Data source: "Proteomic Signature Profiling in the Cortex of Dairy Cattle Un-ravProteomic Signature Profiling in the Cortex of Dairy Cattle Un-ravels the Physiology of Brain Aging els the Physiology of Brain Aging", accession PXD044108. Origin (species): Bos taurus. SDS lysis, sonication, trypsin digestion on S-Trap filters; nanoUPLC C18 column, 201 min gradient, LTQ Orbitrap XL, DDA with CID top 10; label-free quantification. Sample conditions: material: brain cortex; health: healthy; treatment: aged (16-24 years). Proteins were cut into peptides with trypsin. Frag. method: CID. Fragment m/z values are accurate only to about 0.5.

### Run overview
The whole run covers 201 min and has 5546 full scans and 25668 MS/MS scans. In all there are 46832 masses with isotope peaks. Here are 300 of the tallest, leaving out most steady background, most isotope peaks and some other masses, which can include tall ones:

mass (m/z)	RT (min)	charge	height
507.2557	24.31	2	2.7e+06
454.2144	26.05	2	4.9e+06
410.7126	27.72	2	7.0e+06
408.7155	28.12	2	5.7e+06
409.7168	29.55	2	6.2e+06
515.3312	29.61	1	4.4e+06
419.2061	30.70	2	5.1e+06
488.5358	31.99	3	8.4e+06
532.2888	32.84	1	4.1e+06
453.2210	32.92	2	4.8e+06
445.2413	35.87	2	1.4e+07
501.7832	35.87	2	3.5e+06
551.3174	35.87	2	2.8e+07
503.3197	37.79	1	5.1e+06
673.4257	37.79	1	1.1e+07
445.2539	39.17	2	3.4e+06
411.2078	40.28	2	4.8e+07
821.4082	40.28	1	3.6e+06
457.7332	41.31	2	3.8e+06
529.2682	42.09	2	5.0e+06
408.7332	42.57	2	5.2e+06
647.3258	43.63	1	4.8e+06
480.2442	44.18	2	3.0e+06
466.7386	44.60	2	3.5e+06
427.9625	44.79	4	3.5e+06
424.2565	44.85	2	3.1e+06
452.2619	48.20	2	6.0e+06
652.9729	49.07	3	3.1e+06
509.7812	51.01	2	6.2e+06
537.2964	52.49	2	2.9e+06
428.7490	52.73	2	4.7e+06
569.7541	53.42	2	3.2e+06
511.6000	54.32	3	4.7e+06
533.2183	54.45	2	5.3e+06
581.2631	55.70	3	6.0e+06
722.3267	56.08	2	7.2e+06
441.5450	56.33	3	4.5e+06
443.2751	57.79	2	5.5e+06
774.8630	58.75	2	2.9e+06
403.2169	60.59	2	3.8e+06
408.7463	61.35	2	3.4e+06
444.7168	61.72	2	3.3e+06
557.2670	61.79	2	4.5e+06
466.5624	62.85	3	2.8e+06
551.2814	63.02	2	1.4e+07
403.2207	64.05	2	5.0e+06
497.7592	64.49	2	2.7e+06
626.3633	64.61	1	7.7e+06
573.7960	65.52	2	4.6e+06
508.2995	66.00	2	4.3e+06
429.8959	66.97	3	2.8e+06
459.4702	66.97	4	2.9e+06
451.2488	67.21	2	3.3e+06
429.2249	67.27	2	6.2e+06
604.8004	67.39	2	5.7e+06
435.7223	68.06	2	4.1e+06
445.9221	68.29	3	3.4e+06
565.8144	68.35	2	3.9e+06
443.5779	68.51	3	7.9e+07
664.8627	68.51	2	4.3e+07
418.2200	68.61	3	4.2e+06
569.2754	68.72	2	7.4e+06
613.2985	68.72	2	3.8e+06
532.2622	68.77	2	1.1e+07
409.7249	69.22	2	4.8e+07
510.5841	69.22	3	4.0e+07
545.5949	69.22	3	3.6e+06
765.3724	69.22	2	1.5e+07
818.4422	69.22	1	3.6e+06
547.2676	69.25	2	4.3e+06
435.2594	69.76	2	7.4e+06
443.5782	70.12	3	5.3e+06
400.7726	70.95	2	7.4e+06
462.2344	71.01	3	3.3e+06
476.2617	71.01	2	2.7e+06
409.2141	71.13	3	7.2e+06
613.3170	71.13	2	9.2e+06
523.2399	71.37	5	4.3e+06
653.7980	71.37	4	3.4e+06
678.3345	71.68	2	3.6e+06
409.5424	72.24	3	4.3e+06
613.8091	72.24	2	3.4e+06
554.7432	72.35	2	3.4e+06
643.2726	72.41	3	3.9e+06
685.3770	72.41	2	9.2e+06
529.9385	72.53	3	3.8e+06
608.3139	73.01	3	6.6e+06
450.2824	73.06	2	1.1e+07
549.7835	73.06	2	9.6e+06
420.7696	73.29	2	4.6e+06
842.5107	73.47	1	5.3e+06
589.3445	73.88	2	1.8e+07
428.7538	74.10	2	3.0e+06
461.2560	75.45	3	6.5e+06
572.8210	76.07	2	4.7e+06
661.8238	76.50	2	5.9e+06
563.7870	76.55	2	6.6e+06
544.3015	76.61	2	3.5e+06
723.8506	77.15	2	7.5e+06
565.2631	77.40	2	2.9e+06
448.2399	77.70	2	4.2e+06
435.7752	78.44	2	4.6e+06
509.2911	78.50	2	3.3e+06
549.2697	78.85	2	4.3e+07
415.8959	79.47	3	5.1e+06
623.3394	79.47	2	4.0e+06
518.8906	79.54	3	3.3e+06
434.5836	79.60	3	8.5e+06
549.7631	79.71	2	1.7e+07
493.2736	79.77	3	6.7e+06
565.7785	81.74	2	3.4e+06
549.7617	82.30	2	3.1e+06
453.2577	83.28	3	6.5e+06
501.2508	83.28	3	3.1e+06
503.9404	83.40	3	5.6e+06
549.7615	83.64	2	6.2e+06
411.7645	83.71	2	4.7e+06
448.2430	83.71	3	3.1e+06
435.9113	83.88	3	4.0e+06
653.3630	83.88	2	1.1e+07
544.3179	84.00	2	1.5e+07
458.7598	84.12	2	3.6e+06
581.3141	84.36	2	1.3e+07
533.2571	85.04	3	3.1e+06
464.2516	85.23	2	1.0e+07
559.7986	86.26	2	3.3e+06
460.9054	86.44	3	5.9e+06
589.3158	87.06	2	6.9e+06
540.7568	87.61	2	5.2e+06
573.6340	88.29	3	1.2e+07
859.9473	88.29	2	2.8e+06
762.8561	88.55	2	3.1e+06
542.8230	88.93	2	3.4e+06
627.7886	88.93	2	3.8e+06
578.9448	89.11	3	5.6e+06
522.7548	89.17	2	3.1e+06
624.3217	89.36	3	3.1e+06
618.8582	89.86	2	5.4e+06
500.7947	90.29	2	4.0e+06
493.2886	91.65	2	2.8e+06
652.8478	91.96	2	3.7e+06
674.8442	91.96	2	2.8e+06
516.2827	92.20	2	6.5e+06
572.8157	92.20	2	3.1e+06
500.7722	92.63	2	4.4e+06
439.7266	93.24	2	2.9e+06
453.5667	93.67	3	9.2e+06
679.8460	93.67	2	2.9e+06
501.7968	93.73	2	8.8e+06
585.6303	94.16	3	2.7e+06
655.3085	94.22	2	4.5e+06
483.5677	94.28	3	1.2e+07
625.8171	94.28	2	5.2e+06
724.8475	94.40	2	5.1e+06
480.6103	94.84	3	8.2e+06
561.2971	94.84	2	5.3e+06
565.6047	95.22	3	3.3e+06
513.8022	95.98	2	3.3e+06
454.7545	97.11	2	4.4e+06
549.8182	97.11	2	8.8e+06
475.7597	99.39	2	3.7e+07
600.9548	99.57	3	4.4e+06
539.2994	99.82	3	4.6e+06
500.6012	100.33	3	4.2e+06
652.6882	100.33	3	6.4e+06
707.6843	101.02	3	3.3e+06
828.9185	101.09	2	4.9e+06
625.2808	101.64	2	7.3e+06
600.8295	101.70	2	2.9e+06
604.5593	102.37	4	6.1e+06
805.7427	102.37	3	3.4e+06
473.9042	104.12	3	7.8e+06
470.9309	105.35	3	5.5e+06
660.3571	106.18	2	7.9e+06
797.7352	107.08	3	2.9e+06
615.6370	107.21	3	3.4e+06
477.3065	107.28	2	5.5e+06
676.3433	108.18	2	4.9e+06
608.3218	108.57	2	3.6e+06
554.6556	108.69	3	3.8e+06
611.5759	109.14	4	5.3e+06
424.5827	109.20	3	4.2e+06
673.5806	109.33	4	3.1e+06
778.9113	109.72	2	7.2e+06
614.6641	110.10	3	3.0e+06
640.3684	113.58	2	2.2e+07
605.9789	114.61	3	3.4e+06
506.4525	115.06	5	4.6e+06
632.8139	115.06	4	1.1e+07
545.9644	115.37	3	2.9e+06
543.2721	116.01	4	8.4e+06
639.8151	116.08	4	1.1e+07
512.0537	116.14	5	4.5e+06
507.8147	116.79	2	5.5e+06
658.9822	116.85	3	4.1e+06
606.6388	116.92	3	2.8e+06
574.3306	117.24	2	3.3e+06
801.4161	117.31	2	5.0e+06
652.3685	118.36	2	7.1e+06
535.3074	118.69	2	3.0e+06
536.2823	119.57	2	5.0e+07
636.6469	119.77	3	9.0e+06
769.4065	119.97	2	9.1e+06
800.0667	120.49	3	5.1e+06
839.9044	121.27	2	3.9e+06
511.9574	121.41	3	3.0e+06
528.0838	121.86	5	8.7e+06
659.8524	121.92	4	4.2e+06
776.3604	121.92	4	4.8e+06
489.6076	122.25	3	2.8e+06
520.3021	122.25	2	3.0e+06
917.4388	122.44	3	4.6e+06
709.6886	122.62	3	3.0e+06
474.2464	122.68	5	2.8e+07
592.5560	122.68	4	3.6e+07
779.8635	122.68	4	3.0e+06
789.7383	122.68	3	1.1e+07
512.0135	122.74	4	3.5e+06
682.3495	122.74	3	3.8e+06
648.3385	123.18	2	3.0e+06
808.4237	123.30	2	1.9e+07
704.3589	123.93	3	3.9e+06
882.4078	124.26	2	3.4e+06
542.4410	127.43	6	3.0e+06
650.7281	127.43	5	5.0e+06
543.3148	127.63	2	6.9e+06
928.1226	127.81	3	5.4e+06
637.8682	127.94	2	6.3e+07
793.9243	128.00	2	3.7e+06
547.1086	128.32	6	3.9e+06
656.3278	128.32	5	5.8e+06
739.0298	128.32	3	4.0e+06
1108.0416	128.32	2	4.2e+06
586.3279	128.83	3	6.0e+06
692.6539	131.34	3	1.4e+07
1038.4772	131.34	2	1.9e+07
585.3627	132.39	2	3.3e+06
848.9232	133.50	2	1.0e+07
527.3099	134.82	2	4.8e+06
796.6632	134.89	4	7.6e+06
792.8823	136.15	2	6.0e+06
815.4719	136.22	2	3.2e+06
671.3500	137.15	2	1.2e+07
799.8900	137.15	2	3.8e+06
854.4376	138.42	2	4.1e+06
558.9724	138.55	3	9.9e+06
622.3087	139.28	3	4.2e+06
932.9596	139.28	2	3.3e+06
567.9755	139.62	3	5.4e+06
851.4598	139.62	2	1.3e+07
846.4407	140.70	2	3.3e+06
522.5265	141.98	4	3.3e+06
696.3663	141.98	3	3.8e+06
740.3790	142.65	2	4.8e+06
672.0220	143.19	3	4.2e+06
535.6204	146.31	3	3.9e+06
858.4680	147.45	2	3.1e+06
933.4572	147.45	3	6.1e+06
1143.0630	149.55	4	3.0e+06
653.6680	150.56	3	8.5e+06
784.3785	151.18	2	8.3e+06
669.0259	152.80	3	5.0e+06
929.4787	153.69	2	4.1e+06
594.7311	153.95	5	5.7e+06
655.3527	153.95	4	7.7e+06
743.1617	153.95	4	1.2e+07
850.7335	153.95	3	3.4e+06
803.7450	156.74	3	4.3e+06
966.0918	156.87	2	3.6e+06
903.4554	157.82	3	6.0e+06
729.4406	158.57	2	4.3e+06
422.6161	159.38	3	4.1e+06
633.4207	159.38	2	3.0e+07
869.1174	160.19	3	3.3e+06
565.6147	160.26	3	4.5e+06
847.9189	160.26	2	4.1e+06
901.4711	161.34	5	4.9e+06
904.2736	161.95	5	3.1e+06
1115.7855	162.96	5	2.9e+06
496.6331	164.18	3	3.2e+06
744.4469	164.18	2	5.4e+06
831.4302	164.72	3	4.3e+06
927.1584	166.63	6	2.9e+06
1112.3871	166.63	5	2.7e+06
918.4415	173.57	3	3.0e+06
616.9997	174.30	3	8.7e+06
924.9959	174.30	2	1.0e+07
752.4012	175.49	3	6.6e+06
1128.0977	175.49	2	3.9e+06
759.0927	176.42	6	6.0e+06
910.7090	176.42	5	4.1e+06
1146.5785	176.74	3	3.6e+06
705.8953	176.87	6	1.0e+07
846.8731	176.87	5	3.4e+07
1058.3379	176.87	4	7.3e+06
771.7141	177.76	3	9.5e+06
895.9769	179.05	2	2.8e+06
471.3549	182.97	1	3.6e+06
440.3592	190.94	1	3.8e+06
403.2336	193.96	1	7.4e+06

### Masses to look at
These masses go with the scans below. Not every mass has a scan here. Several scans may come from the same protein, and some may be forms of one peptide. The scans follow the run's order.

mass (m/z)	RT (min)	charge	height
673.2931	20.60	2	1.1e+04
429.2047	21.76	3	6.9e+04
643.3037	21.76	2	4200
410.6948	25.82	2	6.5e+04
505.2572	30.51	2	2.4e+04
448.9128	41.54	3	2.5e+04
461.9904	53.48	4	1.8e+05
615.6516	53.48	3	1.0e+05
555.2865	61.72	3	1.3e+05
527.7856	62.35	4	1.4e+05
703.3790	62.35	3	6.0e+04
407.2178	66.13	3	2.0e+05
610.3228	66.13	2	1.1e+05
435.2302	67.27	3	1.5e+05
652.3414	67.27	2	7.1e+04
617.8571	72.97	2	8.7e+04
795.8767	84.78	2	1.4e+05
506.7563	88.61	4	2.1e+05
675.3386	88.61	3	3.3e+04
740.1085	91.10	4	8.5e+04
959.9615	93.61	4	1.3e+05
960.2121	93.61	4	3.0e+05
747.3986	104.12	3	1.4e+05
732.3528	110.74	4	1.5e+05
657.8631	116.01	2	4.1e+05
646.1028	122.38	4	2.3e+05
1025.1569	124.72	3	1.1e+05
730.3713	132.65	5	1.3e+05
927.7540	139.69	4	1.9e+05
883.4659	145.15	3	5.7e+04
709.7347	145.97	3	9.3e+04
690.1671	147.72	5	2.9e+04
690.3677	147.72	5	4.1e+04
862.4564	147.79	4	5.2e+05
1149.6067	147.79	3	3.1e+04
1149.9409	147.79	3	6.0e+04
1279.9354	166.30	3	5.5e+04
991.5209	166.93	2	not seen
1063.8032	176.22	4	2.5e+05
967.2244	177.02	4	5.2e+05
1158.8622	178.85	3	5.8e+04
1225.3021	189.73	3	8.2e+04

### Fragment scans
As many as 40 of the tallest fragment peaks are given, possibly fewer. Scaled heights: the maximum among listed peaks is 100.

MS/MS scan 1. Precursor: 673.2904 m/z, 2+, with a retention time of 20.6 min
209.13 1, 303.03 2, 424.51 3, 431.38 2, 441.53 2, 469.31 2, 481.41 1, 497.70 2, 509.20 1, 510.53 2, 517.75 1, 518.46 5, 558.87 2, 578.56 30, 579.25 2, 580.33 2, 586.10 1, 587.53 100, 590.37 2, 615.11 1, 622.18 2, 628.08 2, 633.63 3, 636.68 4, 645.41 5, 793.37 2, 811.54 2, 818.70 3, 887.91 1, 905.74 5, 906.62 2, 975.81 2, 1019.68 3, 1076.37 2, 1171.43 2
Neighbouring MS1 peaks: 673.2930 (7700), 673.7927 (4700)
Likeliest peptide: GDPGNSGQDSQQR
Confidence: 99%
From: Collagen alpha-3(VI) chain (COL6A3, A0AAA9SV57)
Peak assignments:
518.46 y_4
633.63 y_5
818.70 y_7
905.74 y_8
1019.68 y_9
587.53 y_11++
578.56 y_11-H2O++
424.51 b_5-NH3
811.54 b_9-NH3
906.62 y_8 M+1

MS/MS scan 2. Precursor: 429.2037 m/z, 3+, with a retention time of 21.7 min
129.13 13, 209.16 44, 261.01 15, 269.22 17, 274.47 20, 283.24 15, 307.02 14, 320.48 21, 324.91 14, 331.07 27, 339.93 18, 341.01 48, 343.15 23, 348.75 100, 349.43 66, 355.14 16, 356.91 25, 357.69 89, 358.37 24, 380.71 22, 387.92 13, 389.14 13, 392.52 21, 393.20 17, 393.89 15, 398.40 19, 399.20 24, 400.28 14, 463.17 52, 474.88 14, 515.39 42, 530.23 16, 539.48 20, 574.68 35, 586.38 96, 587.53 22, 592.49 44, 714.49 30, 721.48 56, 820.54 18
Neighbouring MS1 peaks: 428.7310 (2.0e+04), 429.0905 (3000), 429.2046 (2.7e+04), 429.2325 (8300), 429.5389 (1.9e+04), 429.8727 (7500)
Likeliest peptide: HAEKVEEC(+57.02)QR
Confidence: 99%
From: Plectin (PLEC, A0A3Q1MRS3)
Peak assignments:
463.17 y_3
592.49 y_4
721.48 y_5
820.54 y_6
474.88 y_7++
539.48 y_8++
574.68 y_9++
209.16 b_2
283.24 b_5++
274.47 b_5-H2O++

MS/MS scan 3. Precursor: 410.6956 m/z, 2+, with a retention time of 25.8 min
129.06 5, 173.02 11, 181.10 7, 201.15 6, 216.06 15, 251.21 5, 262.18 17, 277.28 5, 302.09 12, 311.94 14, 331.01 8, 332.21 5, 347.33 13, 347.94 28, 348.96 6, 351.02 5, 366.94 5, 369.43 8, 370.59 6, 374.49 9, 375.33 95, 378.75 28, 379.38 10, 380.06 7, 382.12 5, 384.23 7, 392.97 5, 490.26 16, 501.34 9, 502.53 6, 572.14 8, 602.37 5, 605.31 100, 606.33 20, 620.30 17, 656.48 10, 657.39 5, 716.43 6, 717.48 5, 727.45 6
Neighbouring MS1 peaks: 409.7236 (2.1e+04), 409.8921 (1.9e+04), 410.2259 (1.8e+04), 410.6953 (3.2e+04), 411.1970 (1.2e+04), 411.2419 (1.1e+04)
Likeliest peptide: SQDDISR
Confidence: 99%
From: Collagen alpha-3(VI) chain (COL6A3, A0AAA9SV57)
Peak assignments:
262.18 y_2
375.33 y_3
490.26 y_4
605.31 y_5
216.06 b_2
331.01 b_3
606.33 y_5 M+1

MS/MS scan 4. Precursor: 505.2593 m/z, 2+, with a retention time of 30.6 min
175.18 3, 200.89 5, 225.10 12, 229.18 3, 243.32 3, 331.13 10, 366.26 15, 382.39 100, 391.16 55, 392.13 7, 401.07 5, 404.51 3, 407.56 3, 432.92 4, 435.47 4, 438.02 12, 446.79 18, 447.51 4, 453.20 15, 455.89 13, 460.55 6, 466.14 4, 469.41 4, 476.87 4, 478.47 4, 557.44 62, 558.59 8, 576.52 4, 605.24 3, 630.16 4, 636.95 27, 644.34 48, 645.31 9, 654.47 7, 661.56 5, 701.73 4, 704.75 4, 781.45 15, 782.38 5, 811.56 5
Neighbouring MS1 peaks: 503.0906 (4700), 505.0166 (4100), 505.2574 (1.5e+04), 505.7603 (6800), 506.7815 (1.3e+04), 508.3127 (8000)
Likeliest peptide: VEHSPEGVR
Confidence: 99%
From: Glycogen phosphorylase, brain form (PYGB, Q3B7M9)
Peak assignments:
175.18 y_1
331.13 y_3
557.44 y_5
644.34 y_6
781.45 y_7
391.16 y_7++
455.89 y_8++
229.18 b_2
366.26 b_3
453.20 b_4
382.39 y_7-H2O++
446.79 y_8-H2O++
558.59 y_5 M+1
645.31 y_6 M+1
782.38 y_7 M+1

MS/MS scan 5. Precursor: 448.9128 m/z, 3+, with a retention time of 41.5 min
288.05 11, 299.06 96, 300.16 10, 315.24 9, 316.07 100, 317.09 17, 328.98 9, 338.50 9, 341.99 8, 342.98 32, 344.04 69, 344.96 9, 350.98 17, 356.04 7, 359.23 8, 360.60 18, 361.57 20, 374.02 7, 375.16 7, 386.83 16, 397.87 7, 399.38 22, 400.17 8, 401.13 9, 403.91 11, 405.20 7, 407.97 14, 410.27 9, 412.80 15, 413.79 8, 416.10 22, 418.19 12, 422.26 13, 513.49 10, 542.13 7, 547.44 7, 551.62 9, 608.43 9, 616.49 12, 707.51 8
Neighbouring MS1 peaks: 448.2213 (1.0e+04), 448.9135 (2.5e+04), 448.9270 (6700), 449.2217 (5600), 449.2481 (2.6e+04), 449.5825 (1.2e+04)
Likeliest peptide: AGKSSAGAAIDQLR
Confidence: 70%
From: Collagen alpha-5(VI) chain (COL6A5, A0A3Q1LXW3), if the peptide is right
Peak assignments:
288.05 y_2
416.10 y_3
422.26 y_8++
344.04 b_4
316.07 b_8++
350.98 b_9++
407.97 b_10++
542.13 b_7-NH3

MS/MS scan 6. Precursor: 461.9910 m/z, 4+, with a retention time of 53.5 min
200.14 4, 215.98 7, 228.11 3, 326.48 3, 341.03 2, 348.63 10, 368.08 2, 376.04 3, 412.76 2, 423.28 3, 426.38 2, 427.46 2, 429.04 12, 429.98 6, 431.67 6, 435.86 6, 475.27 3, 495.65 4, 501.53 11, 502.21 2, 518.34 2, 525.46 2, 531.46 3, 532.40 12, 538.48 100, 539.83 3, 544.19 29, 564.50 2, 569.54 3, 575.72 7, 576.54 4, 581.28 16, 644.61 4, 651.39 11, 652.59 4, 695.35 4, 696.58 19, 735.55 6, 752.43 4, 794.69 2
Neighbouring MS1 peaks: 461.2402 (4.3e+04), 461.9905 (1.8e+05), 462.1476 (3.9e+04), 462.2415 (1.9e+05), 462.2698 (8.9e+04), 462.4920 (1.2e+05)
Likeliest peptide: SQQITHANNTVSNFKR
Confidence: 99%
From: Heat shock protein 105 kDa (HSPH1, Q0IIM3)
Peak assignments:
564.50 y_4
651.39 y_5
575.72 y_10++
644.61 y_11++
501.53 y_13+++
544.19 y_14+++
215.98 b_2
695.35 b_6
348.63 b_6++

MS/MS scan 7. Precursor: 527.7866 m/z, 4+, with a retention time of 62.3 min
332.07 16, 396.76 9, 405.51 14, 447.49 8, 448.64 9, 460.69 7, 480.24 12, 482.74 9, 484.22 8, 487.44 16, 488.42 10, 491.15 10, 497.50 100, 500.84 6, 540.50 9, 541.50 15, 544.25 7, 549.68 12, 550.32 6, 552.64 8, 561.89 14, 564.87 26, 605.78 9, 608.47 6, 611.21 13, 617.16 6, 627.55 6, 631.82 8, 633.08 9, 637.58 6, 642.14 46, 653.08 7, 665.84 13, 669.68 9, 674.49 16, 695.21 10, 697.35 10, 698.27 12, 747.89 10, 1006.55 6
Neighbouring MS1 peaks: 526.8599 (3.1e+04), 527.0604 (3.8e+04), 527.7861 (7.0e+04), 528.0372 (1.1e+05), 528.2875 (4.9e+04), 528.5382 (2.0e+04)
Likeliest peptide: IKELNNNC(+57.02)EPVVTQPKPK
Confidence: 90%
From: Heat shock protein 105 kDa (HSPH1, Q0IIM3)
Peak assignments:
698.27 y_6
497.50 y_9++
332.07 y_9+++
561.89 y_10++
642.14 y_11++
665.84 y_17+++
484.22 b_4
633.08 y_11-H2O++

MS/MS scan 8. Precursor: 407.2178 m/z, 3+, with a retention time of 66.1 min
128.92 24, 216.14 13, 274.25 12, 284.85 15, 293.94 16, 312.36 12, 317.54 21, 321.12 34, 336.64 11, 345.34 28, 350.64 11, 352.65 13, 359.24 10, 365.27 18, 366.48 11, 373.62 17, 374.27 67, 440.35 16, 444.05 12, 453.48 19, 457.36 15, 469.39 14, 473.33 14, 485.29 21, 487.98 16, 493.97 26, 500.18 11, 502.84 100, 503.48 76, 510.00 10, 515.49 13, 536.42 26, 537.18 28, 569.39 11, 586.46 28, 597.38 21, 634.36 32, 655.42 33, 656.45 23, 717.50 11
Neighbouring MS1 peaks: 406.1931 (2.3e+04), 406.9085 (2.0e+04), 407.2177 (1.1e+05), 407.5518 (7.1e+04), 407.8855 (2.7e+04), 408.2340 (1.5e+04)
Likeliest peptide: SKLQEMEGAVK
Confidence: 99%
From: Myosin-11 (MYH11, A0A3Q1LWN6)
Peak assignments:
374.27 y_4
634.36 y_6
502.84 y_9++
216.14 b_2
457.36 b_4
586.46 b_5
293.94 b_5++
717.50 b_6
359.24 b_6++
487.98 b_9++
312.36 b_3-NH3
440.35 b_4-NH3
284.85 b_5-H2O++

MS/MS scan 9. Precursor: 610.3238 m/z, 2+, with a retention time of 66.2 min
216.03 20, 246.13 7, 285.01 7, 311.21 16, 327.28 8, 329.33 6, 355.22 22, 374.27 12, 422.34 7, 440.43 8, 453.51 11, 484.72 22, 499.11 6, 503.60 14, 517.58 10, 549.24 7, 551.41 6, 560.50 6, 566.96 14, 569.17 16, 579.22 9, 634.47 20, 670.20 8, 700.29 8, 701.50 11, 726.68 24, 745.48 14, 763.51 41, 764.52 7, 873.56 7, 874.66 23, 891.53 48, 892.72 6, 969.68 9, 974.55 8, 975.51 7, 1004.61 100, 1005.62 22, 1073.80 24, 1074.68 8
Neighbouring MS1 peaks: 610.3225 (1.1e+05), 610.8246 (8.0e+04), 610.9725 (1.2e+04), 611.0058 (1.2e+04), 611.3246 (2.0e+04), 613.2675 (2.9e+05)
Same neutral mass as scan 8, at another charge and at about the same time. The peaks in common include that scan's b_2, y_4 and y_6.
Likeliest peptide: SKLQEMEGAVK
Confidence: 99%
From: Myosin-11 (MYH11, A0A3Q1LWN6)
Peak assignments:
246.13 y_2
374.27 y_4
634.47 y_6
763.51 y_7
891.53 y_8
1004.61 y_9
566.96 y_10++
216.03 b_2
329.33 b_3
974.55 b_9
1073.80 b_10
745.48 y_7-H2O
873.56 y_8-H2O
311.21 b_3-H2O
440.43 b_4-NH3
700.29 b_6-NH3
764.52 y_7 M+1
892.72 y_8 M+1
1005.62 y_9 M+1
1074.68 b_10 M+1

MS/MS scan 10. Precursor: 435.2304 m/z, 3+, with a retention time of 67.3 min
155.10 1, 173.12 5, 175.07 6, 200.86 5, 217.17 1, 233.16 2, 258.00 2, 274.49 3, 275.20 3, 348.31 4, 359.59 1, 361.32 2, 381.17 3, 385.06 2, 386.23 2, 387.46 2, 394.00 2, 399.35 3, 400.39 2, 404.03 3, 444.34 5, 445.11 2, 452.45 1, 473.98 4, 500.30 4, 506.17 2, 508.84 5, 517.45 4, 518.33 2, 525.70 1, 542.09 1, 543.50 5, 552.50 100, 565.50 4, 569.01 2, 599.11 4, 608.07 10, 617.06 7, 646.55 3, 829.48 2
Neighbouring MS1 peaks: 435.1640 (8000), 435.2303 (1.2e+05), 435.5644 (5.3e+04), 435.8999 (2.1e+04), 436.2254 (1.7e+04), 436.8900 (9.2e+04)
Likeliest peptide: AESELKELEQK
Confidence: 99%
From: Myosin-11 (MYH11, A0A3Q1LWN6)
Peak assignments:
275.20 y_2
517.45 y_4
646.55 y_5
444.34 y_7++
508.84 y_8++
552.50 y_9++
617.06 y_10++
386.23 y_3-H2O
608.07 y_10-H2O++
173.12 a_2

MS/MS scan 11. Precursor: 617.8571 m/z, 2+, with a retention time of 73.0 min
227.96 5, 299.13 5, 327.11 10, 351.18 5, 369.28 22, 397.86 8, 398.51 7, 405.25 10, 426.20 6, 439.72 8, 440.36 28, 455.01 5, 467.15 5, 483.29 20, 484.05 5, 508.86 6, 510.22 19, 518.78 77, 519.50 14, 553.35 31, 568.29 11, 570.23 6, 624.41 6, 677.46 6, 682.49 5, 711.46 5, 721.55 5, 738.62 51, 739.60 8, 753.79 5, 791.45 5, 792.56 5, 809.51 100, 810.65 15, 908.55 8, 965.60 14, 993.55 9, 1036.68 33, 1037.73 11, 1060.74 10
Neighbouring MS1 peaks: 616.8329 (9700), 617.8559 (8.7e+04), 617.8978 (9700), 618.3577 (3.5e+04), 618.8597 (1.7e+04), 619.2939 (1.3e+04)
Likeliest peptide: RVATAAPAAPGPR
Confidence: 99%
From: Cysteine desulfurase (NFS1, A5PKG4)
Peak assignments:
426.20 y_4
568.29 y_6
908.55 y_10
455.01 y_10++
327.11 b_3
570.23 b_6
738.62 b_8
809.51 b_9
405.25 b_9++
1060.74 b_12
553.35 b_6-NH3
721.55 b_8-NH3
791.45 b_9-H2O
792.56 b_9-NH3
299.13 a_3
739.60 b_8 M+1
810.65 b_9 M+1

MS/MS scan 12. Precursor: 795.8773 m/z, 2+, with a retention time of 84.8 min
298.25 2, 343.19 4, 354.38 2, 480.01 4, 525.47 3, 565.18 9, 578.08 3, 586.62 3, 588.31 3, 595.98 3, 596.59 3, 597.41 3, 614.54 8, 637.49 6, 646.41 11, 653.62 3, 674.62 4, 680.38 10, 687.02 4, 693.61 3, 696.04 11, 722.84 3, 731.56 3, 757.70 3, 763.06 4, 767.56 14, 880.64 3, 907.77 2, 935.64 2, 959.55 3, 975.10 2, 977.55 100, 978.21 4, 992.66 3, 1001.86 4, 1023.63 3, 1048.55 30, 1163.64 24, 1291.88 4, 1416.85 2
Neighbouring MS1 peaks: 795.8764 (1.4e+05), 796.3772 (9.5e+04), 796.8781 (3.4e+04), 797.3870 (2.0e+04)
Likeliest peptide: SLVQDAPLSDC(+57.02)TER
Confidence: 99%
From: Alpha-adducin (ADD1, A0A3Q1MTX3)
Peak assignments:
565.18 y_4
680.38 y_5
767.56 y_6
880.64 y_7
977.55 y_8
1048.55 y_9
1163.64 y_10
646.41 y_11++
696.04 y_12++
614.54 b_6
1416.85 b_13
959.55 y_8-H2O
525.47 b_5-H2O
596.59 b_6-H2O
597.41 b_6-NH3
693.61 b_7-H2O
586.62 a_6

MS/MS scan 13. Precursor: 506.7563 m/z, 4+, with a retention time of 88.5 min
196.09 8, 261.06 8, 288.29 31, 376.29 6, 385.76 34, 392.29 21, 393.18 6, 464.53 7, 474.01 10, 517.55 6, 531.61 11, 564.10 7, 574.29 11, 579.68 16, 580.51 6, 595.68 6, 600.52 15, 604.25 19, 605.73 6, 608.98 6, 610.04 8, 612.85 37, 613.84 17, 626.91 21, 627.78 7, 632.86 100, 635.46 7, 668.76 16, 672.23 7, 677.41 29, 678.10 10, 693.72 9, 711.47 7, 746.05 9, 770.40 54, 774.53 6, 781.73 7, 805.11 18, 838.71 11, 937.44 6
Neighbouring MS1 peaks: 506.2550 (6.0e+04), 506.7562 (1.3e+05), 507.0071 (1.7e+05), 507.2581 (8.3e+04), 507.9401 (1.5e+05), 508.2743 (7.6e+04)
Likeliest peptide: KGYNAHEYYDRLPELR
Confidence: 99%
From: Glycogen phosphorylase, brain form (PYGB, Q3B7M9)
Peak assignments:
288.29 y_2
531.61 y_8++
612.85 y_9++
677.41 y_10++
746.05 y_11++
781.73 y_12++
838.71 y_13++
632.86 y_15+++
564.10 b_9++
579.68 b_14+++

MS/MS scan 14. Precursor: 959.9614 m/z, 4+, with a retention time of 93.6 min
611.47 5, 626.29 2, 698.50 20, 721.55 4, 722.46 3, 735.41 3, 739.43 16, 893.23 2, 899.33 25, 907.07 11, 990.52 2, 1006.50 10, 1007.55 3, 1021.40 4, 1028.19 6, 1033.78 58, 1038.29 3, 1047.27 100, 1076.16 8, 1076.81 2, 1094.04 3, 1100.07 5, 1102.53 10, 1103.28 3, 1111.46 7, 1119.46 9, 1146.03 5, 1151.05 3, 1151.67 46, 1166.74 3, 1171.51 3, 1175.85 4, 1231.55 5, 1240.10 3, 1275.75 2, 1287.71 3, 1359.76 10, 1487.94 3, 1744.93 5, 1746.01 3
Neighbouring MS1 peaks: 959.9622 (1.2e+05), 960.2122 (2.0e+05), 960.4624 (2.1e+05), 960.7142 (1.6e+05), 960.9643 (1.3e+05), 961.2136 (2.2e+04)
Likeliest peptide: EGAQPGAQPGPEPAAEEQPQAPEQFEEAAAHSTPVRK
Confidence: 90%
From: Protein 4.1 (EPB41L3, E1B7S3)
Peak assignments:
1166.74 y_11
899.33 y_16++
1047.27 y_19++
698.50 y_19+++
1111.46 y_20++
1175.85 y_21++
1240.10 y_22++
1275.75 y_23++
1359.76 y_25++
907.07 y_25+++
1033.78 y_29+++
1100.07 y_31+++
1151.67 y_33+++
611.47 b_7
739.43 b_8
990.52 b_11
1119.46 b_12
1287.71 b_14
1487.94 b_16
1744.93 b_18
1021.40 b_21++
1038.29 y_19-H2O++
721.55 b_8-H2O
1102.53 b_12-NH3 or y_20-H2O++
1746.01 b_18 M+1

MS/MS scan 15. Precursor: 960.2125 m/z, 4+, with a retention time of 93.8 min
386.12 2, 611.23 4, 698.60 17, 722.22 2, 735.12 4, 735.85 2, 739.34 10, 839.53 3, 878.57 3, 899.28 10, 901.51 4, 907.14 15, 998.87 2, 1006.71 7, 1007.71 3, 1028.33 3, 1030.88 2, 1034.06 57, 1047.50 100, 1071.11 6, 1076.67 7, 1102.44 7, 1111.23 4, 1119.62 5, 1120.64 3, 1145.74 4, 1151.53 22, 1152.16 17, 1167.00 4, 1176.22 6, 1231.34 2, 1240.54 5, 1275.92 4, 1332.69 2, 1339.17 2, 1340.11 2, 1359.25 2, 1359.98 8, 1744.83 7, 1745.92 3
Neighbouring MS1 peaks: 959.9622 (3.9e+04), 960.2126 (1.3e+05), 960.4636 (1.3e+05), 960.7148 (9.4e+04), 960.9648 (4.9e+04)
Likeliest peptide: EGAQPGAQPGPEPAAEEQPQAPEQ(+0.98)FEEAAAHSTPVRK
Confidence: 30%
Not ruled out: EGAQPGAQPGPEPAAEEQPQ(+0.98)APEQFEEAAAHSTPVRK (prob. 20%); EGAQPGAQPGPEPAAEEQPQAPEQFEEAAAHSTPVR(+0.98)K (prob. 15%); EGAQPGAQPGPEPAAEEQPQAPEQFEEAAAHSTPVRK at M+1 (prob. 5%)
From: Protein 4.1 (EPB41L3, E1B7S3), if the peptide is right
Peak assignments under the best match:
899.28 y_16++
1047.50 y_19++
698.60 y_19+++
1176.22 y_21++
1240.54 y_22++
907.14 y_25+++
1034.06 y_29+++
1076.67 y_30+++
1151.53 y_33+++
386.12 b_4
611.23 b_7
739.34 b_8
1119.62 b_12
1744.83 b_18
878.57 y_8-NH3
1120.64 b_12 M+1
1745.92 b_18 M+1

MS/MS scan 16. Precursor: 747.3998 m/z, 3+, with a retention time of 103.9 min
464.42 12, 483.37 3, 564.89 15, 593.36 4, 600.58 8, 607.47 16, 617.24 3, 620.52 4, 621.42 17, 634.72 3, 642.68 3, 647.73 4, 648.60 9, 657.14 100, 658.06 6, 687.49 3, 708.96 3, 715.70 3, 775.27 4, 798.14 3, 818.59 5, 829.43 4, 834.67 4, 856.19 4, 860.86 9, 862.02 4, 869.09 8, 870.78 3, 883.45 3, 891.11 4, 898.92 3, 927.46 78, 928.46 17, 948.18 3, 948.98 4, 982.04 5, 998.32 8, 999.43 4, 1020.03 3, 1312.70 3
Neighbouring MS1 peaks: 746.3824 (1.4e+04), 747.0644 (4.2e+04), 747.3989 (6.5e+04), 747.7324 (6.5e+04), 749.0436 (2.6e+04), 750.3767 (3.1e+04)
Likeliest peptide: YSHLIGKGAAKDAAHM(+15.99)LQANK
Confidence: 50%
From: Sperm-associated antigen 7 (SPAG7, F1MZE4), if the peptide is right
Peak assignments:
927.46 b_9
464.42 b_9++
998.32 b_10
621.42 b_12++
1312.70 b_13
891.11 b_17++
657.14 b_13++ or y_12++

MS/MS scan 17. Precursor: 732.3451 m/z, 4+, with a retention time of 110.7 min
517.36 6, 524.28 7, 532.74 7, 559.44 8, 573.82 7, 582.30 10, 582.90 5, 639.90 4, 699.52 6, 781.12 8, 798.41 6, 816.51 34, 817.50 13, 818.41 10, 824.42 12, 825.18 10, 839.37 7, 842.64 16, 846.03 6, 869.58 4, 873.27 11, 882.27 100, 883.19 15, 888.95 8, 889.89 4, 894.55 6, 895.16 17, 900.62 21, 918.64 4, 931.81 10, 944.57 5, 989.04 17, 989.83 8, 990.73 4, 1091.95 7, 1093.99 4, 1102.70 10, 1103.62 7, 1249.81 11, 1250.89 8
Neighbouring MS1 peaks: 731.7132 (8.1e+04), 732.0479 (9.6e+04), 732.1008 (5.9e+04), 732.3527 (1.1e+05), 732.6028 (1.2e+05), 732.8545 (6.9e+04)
Likeliest peptide: LLEAHEEQN(+0.98)VDSYTEAVKEYDSISR
Confidence: 25%
Not ruled out: LLEAHEEQNVDSYTEAVKEYDSISR at M+1 (prob. 10%)
A deamidated peptide is hard to tell from a heavier isotope of the unmodified one.
From: Alpha-soluble NSF attachment protein (NAPA, P81125), if the peptide is right
Peak assignments under the best match:
869.58 y_7
699.52 y_12++
781.12 y_13++
824.42 y_14++
882.27 y_15++
931.81 y_16++
989.04 y_17++
1093.99 b_19++

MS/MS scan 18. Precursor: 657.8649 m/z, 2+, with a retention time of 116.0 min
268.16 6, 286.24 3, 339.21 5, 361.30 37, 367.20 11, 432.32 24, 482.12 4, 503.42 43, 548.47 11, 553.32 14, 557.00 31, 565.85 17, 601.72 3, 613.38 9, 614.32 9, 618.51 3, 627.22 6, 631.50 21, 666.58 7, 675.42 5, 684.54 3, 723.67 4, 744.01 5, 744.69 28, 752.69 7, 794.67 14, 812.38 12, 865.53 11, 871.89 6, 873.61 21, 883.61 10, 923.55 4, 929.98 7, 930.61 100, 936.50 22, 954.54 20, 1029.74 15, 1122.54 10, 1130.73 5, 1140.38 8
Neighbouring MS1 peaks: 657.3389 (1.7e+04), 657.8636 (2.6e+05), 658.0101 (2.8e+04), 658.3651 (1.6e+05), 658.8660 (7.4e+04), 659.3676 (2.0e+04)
Likeliest peptide: LATVGELQAAWR
Confidence: 99%
From: Versican core protein (VCAN, P81282)
Peak assignments:
361.30 y_2
432.32 y_3
503.42 y_4
631.50 y_5
744.69 y_6
873.61 y_7
930.61 y_8
1029.74 y_9
1130.73 y_10
565.85 y_10++
601.72 y_11++
286.24 b_3
684.54 b_7
883.61 b_9
954.54 b_10
613.38 y_5-H2O
614.32 y_5-NH3
557.00 y_10-H2O++
268.16 b_3-H2O
553.32 b_6-H2O
666.58 b_7-H2O
794.67 b_8-H2O
865.53 b_9-H2O

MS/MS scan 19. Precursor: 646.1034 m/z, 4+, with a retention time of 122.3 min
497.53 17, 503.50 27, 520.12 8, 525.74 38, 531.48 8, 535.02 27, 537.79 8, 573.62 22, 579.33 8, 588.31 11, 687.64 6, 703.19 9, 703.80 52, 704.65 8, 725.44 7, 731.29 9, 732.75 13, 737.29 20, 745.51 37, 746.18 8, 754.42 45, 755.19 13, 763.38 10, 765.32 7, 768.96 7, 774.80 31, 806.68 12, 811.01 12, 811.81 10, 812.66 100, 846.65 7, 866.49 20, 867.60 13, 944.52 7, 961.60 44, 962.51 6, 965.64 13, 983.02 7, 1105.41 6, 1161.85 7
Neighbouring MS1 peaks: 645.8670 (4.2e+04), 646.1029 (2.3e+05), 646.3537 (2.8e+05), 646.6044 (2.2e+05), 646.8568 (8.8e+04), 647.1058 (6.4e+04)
Likeliest peptide: unassigned

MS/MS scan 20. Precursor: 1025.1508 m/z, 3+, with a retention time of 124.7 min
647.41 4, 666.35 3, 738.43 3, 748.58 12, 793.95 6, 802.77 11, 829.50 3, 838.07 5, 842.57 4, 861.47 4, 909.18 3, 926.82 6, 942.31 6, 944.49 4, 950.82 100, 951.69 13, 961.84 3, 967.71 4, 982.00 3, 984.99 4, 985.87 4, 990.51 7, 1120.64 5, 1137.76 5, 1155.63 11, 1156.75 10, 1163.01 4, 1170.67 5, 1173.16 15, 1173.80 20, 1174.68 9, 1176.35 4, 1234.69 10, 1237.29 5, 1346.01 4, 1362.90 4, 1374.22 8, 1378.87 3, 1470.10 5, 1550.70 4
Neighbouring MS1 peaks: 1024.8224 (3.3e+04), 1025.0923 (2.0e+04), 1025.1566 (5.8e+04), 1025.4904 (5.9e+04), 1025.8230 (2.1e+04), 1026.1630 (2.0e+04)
Likeliest peptide: NLVSWESQTQPQAQ(+0.98)LQDEEITEDDLR
Confidence: 40%
Not ruled out: NLVSWESQTQPQ(+0.98)AQLQDEEITEDDLR (prob. 25%); NLVSWESQTQPQAQLQDEEITEDDLR at M+1 (prob. 15%); NLVSWESQTQPQAQLQ(+0.98)DEEITEDDLR (prob. 10%)
From: Syntaxin-7 (STX7, Q3ZBT5)
Peak assignments under the best match:
647.41 y_5
748.58 y_6
861.47 y_7
990.51 y_8
1234.69 y_10
1362.90 y_11
802.77 y_13++
950.82 y_16++
1173.16 y_20++
1374.22 y_23++
944.49 b_8
1155.63 b_10-H2O
1156.75 b_10-H2O M+1

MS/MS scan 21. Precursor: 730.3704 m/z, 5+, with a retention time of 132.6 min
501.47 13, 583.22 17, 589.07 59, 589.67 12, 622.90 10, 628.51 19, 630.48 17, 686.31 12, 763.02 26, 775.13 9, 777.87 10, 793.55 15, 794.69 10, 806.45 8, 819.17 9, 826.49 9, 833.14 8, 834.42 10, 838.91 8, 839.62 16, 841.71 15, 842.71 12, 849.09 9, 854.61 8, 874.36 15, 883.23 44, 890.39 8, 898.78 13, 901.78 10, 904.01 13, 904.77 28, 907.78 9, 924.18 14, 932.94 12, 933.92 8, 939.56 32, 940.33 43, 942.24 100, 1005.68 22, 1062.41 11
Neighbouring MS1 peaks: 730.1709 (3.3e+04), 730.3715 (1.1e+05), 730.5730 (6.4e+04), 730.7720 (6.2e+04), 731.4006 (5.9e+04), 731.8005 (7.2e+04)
Likeliest peptide: FN(+0.98)GGGHINHSIFWTNLSPNGGGEPQGELLEAIKR
Confidence: 20%
Not ruled out: FNGGGHINHSIFWTNLSPNGGGEPQGELLEAIKR at M+1 (prob. 15%); FNGGGHINHSIFWTNLSPN(+0.98)GGGEPQGELLEAIKR (prob. 15%)
A deamidated peptide is hard to tell from a heavier isotope of the unmodified one.
From: Superoxide dismutase [Mn], mitochondrial (SOD2, P41976), if the peptide is right
Peak assignments under the best match:
883.23 y_17++
589.07 y_17+++
942.24 b_17++

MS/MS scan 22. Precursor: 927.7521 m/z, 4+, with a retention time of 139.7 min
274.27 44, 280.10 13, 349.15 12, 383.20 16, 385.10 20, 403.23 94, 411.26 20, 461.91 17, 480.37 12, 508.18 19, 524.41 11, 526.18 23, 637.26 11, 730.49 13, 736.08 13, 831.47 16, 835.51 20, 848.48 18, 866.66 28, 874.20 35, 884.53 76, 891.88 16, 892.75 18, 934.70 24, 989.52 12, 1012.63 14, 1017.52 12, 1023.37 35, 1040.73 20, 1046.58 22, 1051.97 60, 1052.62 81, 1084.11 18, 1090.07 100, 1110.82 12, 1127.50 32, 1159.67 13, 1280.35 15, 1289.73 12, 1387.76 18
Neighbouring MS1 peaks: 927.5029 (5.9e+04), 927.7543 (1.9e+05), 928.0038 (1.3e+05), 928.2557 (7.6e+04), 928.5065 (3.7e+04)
Likeliest peptide: VDLLLSTQPGREEGTSLELEHLNLQPHEGLLLR at M+1
Confidence: 25%
Not ruled out: VDLLLSTQPGREEGTSLELEHLNLQ(+0.98)PHEGLLLR (prob. 25%); VDLLLSTQPGREEGTSLELEHLN(+0.98)LQPHEGLLLR (prob. 15%); VDLLLSTQ(+0.98)PGREEGTSLELEHLNLQPHEGLLLR (prob. 10%)
From: SLC3A2 protein (SLC3A2, Q08DL0), if the peptide is right
Peak assignments under the best match:
934.70 y_8
1289.73 y_11
1012.63 y_17++
989.52 y_26+++
1023.37 y_27+++
1051.97 y_28+++
1090.07 y_29+++
1127.50 y_30+++
383.20 y_3-H2O

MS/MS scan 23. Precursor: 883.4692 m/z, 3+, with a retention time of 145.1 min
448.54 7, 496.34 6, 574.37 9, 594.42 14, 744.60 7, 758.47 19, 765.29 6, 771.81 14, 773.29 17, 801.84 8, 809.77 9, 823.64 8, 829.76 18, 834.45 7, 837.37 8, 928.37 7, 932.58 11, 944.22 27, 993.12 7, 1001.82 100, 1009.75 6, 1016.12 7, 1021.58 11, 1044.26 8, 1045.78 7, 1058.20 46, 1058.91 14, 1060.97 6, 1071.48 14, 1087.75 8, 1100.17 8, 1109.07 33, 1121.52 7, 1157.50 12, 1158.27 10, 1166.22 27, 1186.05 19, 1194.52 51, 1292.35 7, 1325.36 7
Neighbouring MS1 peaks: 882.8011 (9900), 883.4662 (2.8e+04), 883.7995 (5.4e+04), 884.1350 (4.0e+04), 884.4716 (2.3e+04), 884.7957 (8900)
Likeliest peptide: M(+15.99)DSARPVATKTEATKPVATKTEATK
Confidence: 20%
Not ruled out: TDEVVTLTPTTGSKVTFSPWPKQK at M+1 (prob. 10%)
Another sequence also explains some of the peaks.
Peak assignments under the best match:
1045.78 y_10
773.29 b_7
928.37 b_9-NH3
1157.50 b_11-NH3

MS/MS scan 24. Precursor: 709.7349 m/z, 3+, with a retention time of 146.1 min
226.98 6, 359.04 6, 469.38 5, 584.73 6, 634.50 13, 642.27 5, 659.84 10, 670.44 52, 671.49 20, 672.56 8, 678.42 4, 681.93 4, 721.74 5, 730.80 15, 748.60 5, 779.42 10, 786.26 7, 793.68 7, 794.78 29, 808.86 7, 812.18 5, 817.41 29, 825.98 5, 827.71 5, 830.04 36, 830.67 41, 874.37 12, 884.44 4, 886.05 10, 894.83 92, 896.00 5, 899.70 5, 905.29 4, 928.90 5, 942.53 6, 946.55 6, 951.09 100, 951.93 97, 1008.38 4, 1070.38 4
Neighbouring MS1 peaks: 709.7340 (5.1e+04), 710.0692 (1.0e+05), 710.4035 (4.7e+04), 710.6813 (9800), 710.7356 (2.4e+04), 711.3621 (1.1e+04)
Likeliest peptide: LLLEAQAATGFLLDPVKGDR
Confidence: 90%
From: Plectin (PLEC, A0A3Q1MRS3)
Peak assignments:
786.26 y_7
659.84 y_12++
730.80 y_14++
794.78 y_15++
830.04 y_16++
894.83 y_17++
951.09 y_18++
634.50 y_18+++
226.98 b_2
469.38 b_4

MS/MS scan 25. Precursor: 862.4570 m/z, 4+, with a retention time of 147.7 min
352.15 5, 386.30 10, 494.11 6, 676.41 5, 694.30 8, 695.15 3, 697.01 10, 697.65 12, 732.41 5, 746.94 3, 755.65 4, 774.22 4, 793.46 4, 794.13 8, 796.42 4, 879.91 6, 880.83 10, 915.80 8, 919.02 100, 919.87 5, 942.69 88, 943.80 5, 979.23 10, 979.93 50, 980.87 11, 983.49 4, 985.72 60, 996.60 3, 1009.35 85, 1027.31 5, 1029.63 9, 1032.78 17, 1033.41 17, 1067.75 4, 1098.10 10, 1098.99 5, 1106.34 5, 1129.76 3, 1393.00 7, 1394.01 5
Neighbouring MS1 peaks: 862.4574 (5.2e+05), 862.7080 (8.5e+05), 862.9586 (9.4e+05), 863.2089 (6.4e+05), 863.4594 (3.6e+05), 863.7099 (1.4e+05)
Likeliest peptide: MGYAAEAPYDAIHVGAAAPVVPQALIDQLKPGGR
Confidence: 99%
From: Protein-L-isoaspartate(D-aspartate) O-methyltransferase (PCMT1, P15246)
Peak assignments:
386.30 y_4
755.65 y_7
983.49 y_9
1393.00 y_13
697.01 y_13++
915.80 y_18++
979.93 y_20++
1098.10 y_22++
732.41 y_22+++
1009.35 y_30+++
1032.78 y_31+++
352.15 b_3
494.11 b_5
694.30 b_7
676.41 b_7-H2O
1067.75 b_22-H2O++
695.15 b_7 M+1
1394.01 y_13 M+1

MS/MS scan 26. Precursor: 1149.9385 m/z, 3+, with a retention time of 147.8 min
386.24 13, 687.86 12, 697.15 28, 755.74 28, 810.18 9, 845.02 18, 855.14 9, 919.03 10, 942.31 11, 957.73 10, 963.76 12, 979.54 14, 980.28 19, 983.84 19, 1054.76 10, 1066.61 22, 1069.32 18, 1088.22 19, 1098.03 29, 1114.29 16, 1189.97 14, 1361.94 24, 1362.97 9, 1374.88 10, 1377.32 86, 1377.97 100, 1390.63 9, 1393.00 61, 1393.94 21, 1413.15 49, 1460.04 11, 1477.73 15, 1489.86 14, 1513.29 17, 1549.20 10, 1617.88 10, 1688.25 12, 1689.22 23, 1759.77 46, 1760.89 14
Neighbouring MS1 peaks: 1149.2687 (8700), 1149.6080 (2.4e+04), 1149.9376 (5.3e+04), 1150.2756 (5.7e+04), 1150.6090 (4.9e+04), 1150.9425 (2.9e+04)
Likeliest peptide: MGYAAEAPYDAIHVGAAAPVVPQALIDQLKPGGR at M+1
Confidence: 60%
Not ruled out: MGYAAEAPYDAIHVGAAAPVVPQ(+0.98)ALIDQLKPGGR (prob. 20%)
A deamidated peptide is hard to tell from a heavier isotope of the unmodified one.
From: Protein-L-isoaspartate(D-aspartate) O-methyltransferase (PCMT1, P15246), if the peptide is right
Peak assignments under the best match:
386.24 y_4
755.74 y_7
983.84 y_9
1393.00 y_13
697.15 y_13++
1688.25 y_16
1098.03 y_22++
1189.97 y_24++
1377.32 y_27++
1413.15 y_28++
1477.73 y_29++
1513.29 y_30++
1390.63 b_13
1489.86 b_14
1617.88 b_16
845.02 b_17++
1759.77 b_18
1374.88 y_13-H2O
942.31 y_19-H2O++ or y_28+++
979.54 y_20++ or y_29-H2O+++
1393.94 y_13 M+1
1760.89 b_18 M+1

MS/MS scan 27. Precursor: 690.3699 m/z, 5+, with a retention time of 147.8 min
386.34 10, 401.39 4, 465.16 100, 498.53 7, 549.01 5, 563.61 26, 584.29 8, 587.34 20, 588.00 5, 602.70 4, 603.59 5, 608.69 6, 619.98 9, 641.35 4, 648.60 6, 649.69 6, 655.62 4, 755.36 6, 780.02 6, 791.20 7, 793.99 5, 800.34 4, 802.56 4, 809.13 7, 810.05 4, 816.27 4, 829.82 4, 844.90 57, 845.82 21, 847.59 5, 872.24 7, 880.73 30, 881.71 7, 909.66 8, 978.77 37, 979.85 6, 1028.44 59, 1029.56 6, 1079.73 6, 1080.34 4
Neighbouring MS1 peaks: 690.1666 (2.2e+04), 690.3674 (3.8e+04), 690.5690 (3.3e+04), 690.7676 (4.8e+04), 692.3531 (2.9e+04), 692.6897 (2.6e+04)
Likeliest peptide: MGYAAEAPYDAIHVGAAAPVVPQALIDQLKPGGR at M+1
Confidence: 75%
Not ruled out: MGYAAEAPYDAIHVGAAAPVVPQ(+0.98)ALIDQLKPGGR (prob. 15%)
A deamidated peptide is hard to tell from a heavier isotope of the unmodified one.
From: Protein-L-isoaspartate(D-aspartate) O-methyltransferase (PCMT1, P15246)
Peak assignments under the best match:
386.34 y_4
755.36 y_7
584.29 y_11++
587.34 y_17+++
791.20 b_8
844.90 b_17++
978.77 b_20++
1028.44 b_21++

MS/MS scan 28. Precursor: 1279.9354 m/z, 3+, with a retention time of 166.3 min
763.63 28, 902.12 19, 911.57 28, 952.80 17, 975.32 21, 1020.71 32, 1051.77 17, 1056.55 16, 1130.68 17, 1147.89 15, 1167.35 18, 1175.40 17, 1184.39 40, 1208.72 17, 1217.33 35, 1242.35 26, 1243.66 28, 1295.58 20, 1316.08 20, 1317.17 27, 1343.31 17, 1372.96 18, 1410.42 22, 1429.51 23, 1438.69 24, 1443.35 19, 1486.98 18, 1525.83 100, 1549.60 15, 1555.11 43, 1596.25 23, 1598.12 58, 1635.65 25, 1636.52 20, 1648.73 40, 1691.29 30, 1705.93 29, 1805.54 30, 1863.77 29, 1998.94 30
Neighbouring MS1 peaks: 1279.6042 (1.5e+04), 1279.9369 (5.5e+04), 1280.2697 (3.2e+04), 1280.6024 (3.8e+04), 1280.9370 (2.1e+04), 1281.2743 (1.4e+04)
Likeliest peptide: LTVIDTPGFGDHINN(+0.98)ENC(+57.02)WQPIMQFINDQYEK
Confidence: 20%
Not ruled out: LTVIDTPGFGDHINNEN(+0.98)C(+57.02)WQPIMQFINDQYEK (prob. 20%); LTVIDTPGFGDHIN(+0.98)NENC(+57.02)WQPIMQFINDQYEK (prob. 20%); LTVIDTPGFGDHINNENC(+57.02)WQPIMQFINDQYEK at M+1 (prob. 15%)
From: Septin 9 (SEPTIN9, A0A3Q1MB56), if the peptide is right
Peak assignments under the best match:
1056.55 y_8
1184.39 y_9
1525.83 y_12
763.63 y_12++
1549.60 y_25++
1598.12 y_26++
1648.73 y_27++
1208.72 y_30+++
1242.35 y_31+++
1998.94 b_18
1410.42 y_22-H2O++
1438.69 y_23-H2O++
1691.29 b_29-H2O++

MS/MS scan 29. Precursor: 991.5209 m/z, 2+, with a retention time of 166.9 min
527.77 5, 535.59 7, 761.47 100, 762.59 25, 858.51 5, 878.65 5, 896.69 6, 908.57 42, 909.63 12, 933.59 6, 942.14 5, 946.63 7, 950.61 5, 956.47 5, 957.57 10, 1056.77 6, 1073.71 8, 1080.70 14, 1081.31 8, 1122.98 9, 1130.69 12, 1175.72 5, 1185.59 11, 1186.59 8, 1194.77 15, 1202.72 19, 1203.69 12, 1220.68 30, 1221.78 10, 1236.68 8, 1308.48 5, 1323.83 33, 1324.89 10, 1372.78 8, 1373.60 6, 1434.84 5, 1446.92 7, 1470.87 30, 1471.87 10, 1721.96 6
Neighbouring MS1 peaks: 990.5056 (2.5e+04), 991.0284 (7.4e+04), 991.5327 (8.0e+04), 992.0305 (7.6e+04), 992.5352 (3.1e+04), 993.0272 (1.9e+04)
Likeliest peptide: IGVLQFSNDVFPEFQLK at M+1
Confidence: 90%
From: Collagen alpha-3(VI) chain (COL6A3, A0AAA9SV57)
Peak assignments:
535.59 y_4
761.47 y_6
908.57 y_7
1122.98 y_9
1236.68 y_10
1323.83 y_11
1470.87 y_12
1073.71 b_10
1220.68 b_11
1446.92 b_13
1721.96 b_15
956.47 b_9-H2O
957.57 b_9-NH3
1056.77 b_10-NH3
1202.72 b_11-H2O
946.63 a_9
762.59 y_6 M+1
909.63 y_7 M+1
1221.78 b_11 M+1
1324.89 y_11 M+1
1471.87 y_12 M+1

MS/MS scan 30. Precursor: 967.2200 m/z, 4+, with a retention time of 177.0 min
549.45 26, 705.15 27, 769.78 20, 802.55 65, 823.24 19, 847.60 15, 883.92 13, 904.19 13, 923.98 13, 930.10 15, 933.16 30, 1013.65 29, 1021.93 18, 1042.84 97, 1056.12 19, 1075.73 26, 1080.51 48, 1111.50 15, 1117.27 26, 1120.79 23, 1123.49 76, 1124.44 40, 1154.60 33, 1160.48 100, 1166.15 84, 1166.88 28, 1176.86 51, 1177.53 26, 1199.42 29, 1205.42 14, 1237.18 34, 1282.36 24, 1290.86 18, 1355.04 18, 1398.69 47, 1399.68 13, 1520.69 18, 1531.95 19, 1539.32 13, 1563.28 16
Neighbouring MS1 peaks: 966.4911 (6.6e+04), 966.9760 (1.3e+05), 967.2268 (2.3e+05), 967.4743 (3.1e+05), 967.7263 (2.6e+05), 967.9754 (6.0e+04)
Likeliest peptide: VGN(+0.98)VQELSELSEQVLETLHDAMHETLC(+57.02)PGVTDVSK
Confidence: 35%
Not ruled out: VGNVQELSELSEQVLETLHDAMHETLC(+57.02)PGVTDVSK at M+1 (prob. 30%); VGNVQ(+0.98)ELSELSEQVLETLHDAMHETLC(+57.02)PGVTDVSK (prob. 20%)
From: Collagen alpha-3(VI) chain (COL6A3, A0AAA9SV57)
Peak assignments under the best match:
549.45 y_5
802.55 y_8
1075.73 y_10
1176.86 y_11
823.24 y_15++
1056.12 y_19++
1120.79 y_20++
1177.53 y_21++
1290.86 y_23++
904.19 y_24+++
1398.69 y_25++
933.16 y_25+++
1013.65 y_27+++
1563.28 y_28++
1042.84 y_28+++
1080.51 y_29+++
1123.49 y_30+++
1166.15 y_31+++

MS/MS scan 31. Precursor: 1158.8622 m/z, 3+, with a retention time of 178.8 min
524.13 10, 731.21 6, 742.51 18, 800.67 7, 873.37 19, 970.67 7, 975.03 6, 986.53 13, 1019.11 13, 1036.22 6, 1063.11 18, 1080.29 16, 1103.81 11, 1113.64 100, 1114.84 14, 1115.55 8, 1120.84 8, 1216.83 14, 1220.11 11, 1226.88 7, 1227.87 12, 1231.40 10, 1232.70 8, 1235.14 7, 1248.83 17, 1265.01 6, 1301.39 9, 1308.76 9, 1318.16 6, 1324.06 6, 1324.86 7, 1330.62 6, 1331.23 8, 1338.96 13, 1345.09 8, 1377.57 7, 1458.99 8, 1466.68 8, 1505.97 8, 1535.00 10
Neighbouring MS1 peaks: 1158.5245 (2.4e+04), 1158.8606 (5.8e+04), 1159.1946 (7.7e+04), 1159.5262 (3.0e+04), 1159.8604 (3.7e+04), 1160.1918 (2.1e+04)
Likeliest peptide: SNLFEDATSALVTGQSYENMVTEIMSMGYER at M+1
Confidence: 80%
From: UV excision repair protein RAD23 homolog B (RAD23B, Q29RK4), if the peptide is right
Peak assignments:
524.13 y_4
742.51 y_6
873.37 y_7
986.53 y_8
1115.55 y_9
1216.83 y_10
970.67 y_16++
1063.11 y_18++
1113.64 y_19++
1248.83 b_12
1535.00 b_15
1080.29 b_20++
1301.39 b_24++
1120.84 b_21-H2O++

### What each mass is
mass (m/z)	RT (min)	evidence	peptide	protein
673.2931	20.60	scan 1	GDPGNSGQDSQQR	COL6A3
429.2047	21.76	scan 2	HAEKVEEC(+57.02)QR	PLEC
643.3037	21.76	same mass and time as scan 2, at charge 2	HAEKVEEC(+57.02)QR	PLEC
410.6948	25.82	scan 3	SQDDISR	COL6A3
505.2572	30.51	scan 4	VEHSPEGVR	PYGB
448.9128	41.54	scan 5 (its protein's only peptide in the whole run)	AGKSSAGAAIDQLR (uncertain)	COL6A5, if the peptide is right (rests on one peptide)
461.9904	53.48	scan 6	SQQITHANNTVSNFKR	HSPH1
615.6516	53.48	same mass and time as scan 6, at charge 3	SQQITHANNTVSNFKR	HSPH1
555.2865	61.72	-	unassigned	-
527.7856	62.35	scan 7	IKELNNNC(+57.02)EPVVTQPKPK	HSPH1
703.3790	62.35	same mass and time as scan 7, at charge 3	IKELNNNC(+57.02)EPVVTQPKPK	HSPH1
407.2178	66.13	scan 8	SKLQEMEGAVK	MYH11
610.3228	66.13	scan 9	SKLQEMEGAVK	MYH11
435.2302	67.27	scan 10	AESELKELEQK	MYH11
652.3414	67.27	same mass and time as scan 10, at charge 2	AESELKELEQK	MYH11
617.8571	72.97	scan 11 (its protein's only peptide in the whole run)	RVATAAPAAPGPR	NFS1 (rests on one peptide)
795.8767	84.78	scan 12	SLVQDAPLSDC(+57.02)TER	ADD1
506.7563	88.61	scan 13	KGYNAHEYYDRLPELR	PYGB
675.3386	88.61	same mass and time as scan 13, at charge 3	KGYNAHEYYDRLPELR	PYGB
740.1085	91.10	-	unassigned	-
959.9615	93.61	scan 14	EGAQPGAQPGPEPAAEEQPQAPEQFEEAAAHSTPVRK	EPB41L3
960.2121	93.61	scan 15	EGAQPGAQPGPEPAAEEQPQAPEQ(+0.98)FEEAAAHSTPVRK (only a guess)	EPB41L3, if the peptide is right
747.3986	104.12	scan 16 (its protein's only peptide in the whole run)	YSHLIGKGAAKDAAHM(+15.99)LQANK (uncertain)	SPAG7, if the peptide is right (rests on one peptide)
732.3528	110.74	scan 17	LLEAHEEQN(+0.98)VDSYTEAVKEYDSISR (only a guess)	NAPA, if the peptide is right
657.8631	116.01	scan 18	LATVGELQAAWR	VCAN
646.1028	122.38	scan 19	unassigned	-
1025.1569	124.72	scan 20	NLVSWESQTQPQAQ(+0.98)LQDEEITEDDLR (modification uncertain)	STX7
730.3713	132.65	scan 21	FN(+0.98)GGGHINHSIFWTNLSPNGGGEPQGELLEAIKR (only a guess)	SOD2, if the peptide is right
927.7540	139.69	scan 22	VDLLLSTQPGREEGTSLELEHLNLQPHEGLLLR at M+1 (only a guess)	SLC3A2, if the peptide is right
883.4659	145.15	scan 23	M(+15.99)DSARPVATKTEATKPVATKTEATK (only a guess)	-
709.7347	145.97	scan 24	LLLEAQAATGFLLDPVKGDR	PLEC
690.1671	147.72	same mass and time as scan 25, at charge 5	MGYAAEAPYDAIHVGAAAPVVPQALIDQLKPGGR	PCMT1
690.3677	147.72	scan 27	MGYAAEAPYDAIHVGAAAPVVPQALIDQLKPGGR at M+1 (uncertain)	PCMT1
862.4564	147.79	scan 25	MGYAAEAPYDAIHVGAAAPVVPQALIDQLKPGGR	PCMT1
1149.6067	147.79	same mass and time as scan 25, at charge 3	MGYAAEAPYDAIHVGAAAPVVPQALIDQLKPGGR	PCMT1
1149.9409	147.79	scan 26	MGYAAEAPYDAIHVGAAAPVVPQALIDQLKPGGR at M+1 (uncertain)	PCMT1, if the peptide is right
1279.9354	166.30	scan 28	LTVIDTPGFGDHINN(+0.98)ENC(+57.02)WQPIMQFINDQYEK (only a guess)	SEPTIN9, if the peptide is right
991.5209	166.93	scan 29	IGVLQFSNDVFPEFQLK at M+1	COL6A3
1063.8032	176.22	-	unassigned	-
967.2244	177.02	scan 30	VGN(+0.98)VQELSELSEQVLETLHDAMHETLC(+57.02)PGVTDVSK (modification uncertain)	COL6A3
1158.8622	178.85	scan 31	SNLFEDATSALVTGQSYENMVTEIMSMGYER at M+1 (uncertain)	RAD23B, if the peptide is right
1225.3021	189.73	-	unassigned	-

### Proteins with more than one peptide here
- Scans 1, 3, 29 and 30: 4 peptides of Collagen alpha-3(VI) chain (COL6A3, A0AAA9SV57). These scans cover residues 1274-1290, 1351-1357, 1598-1632 and 1954-1966 of its 3031 residues.
- Scans 2 and 24: 2 peptides of Plectin (PLEC, A0A3Q1MRS3). These scans cover residues 1428-1437 and 3887-3906 of its 4712 residues.
- Scans 4 and 13: 2 peptides of Glycogen phosphorylase, brain form (PYGB, Q3B7M9). These scans cover residues 207-215 and 725-740 of its 843 residues.
- Scans 6 and 7: 2 peptides of Heat shock protein 105 kDa (HSPH1, Q0IIM3). These scans cover residues 54-69 and 790-807 of its 859 residues.
- Scans 8, 9 and 10: 2 peptides of Myosin-11 (MYH11, A0A3Q1LWN6). These scans cover residues 878-888 and 1806-1816 of its 1979 residues.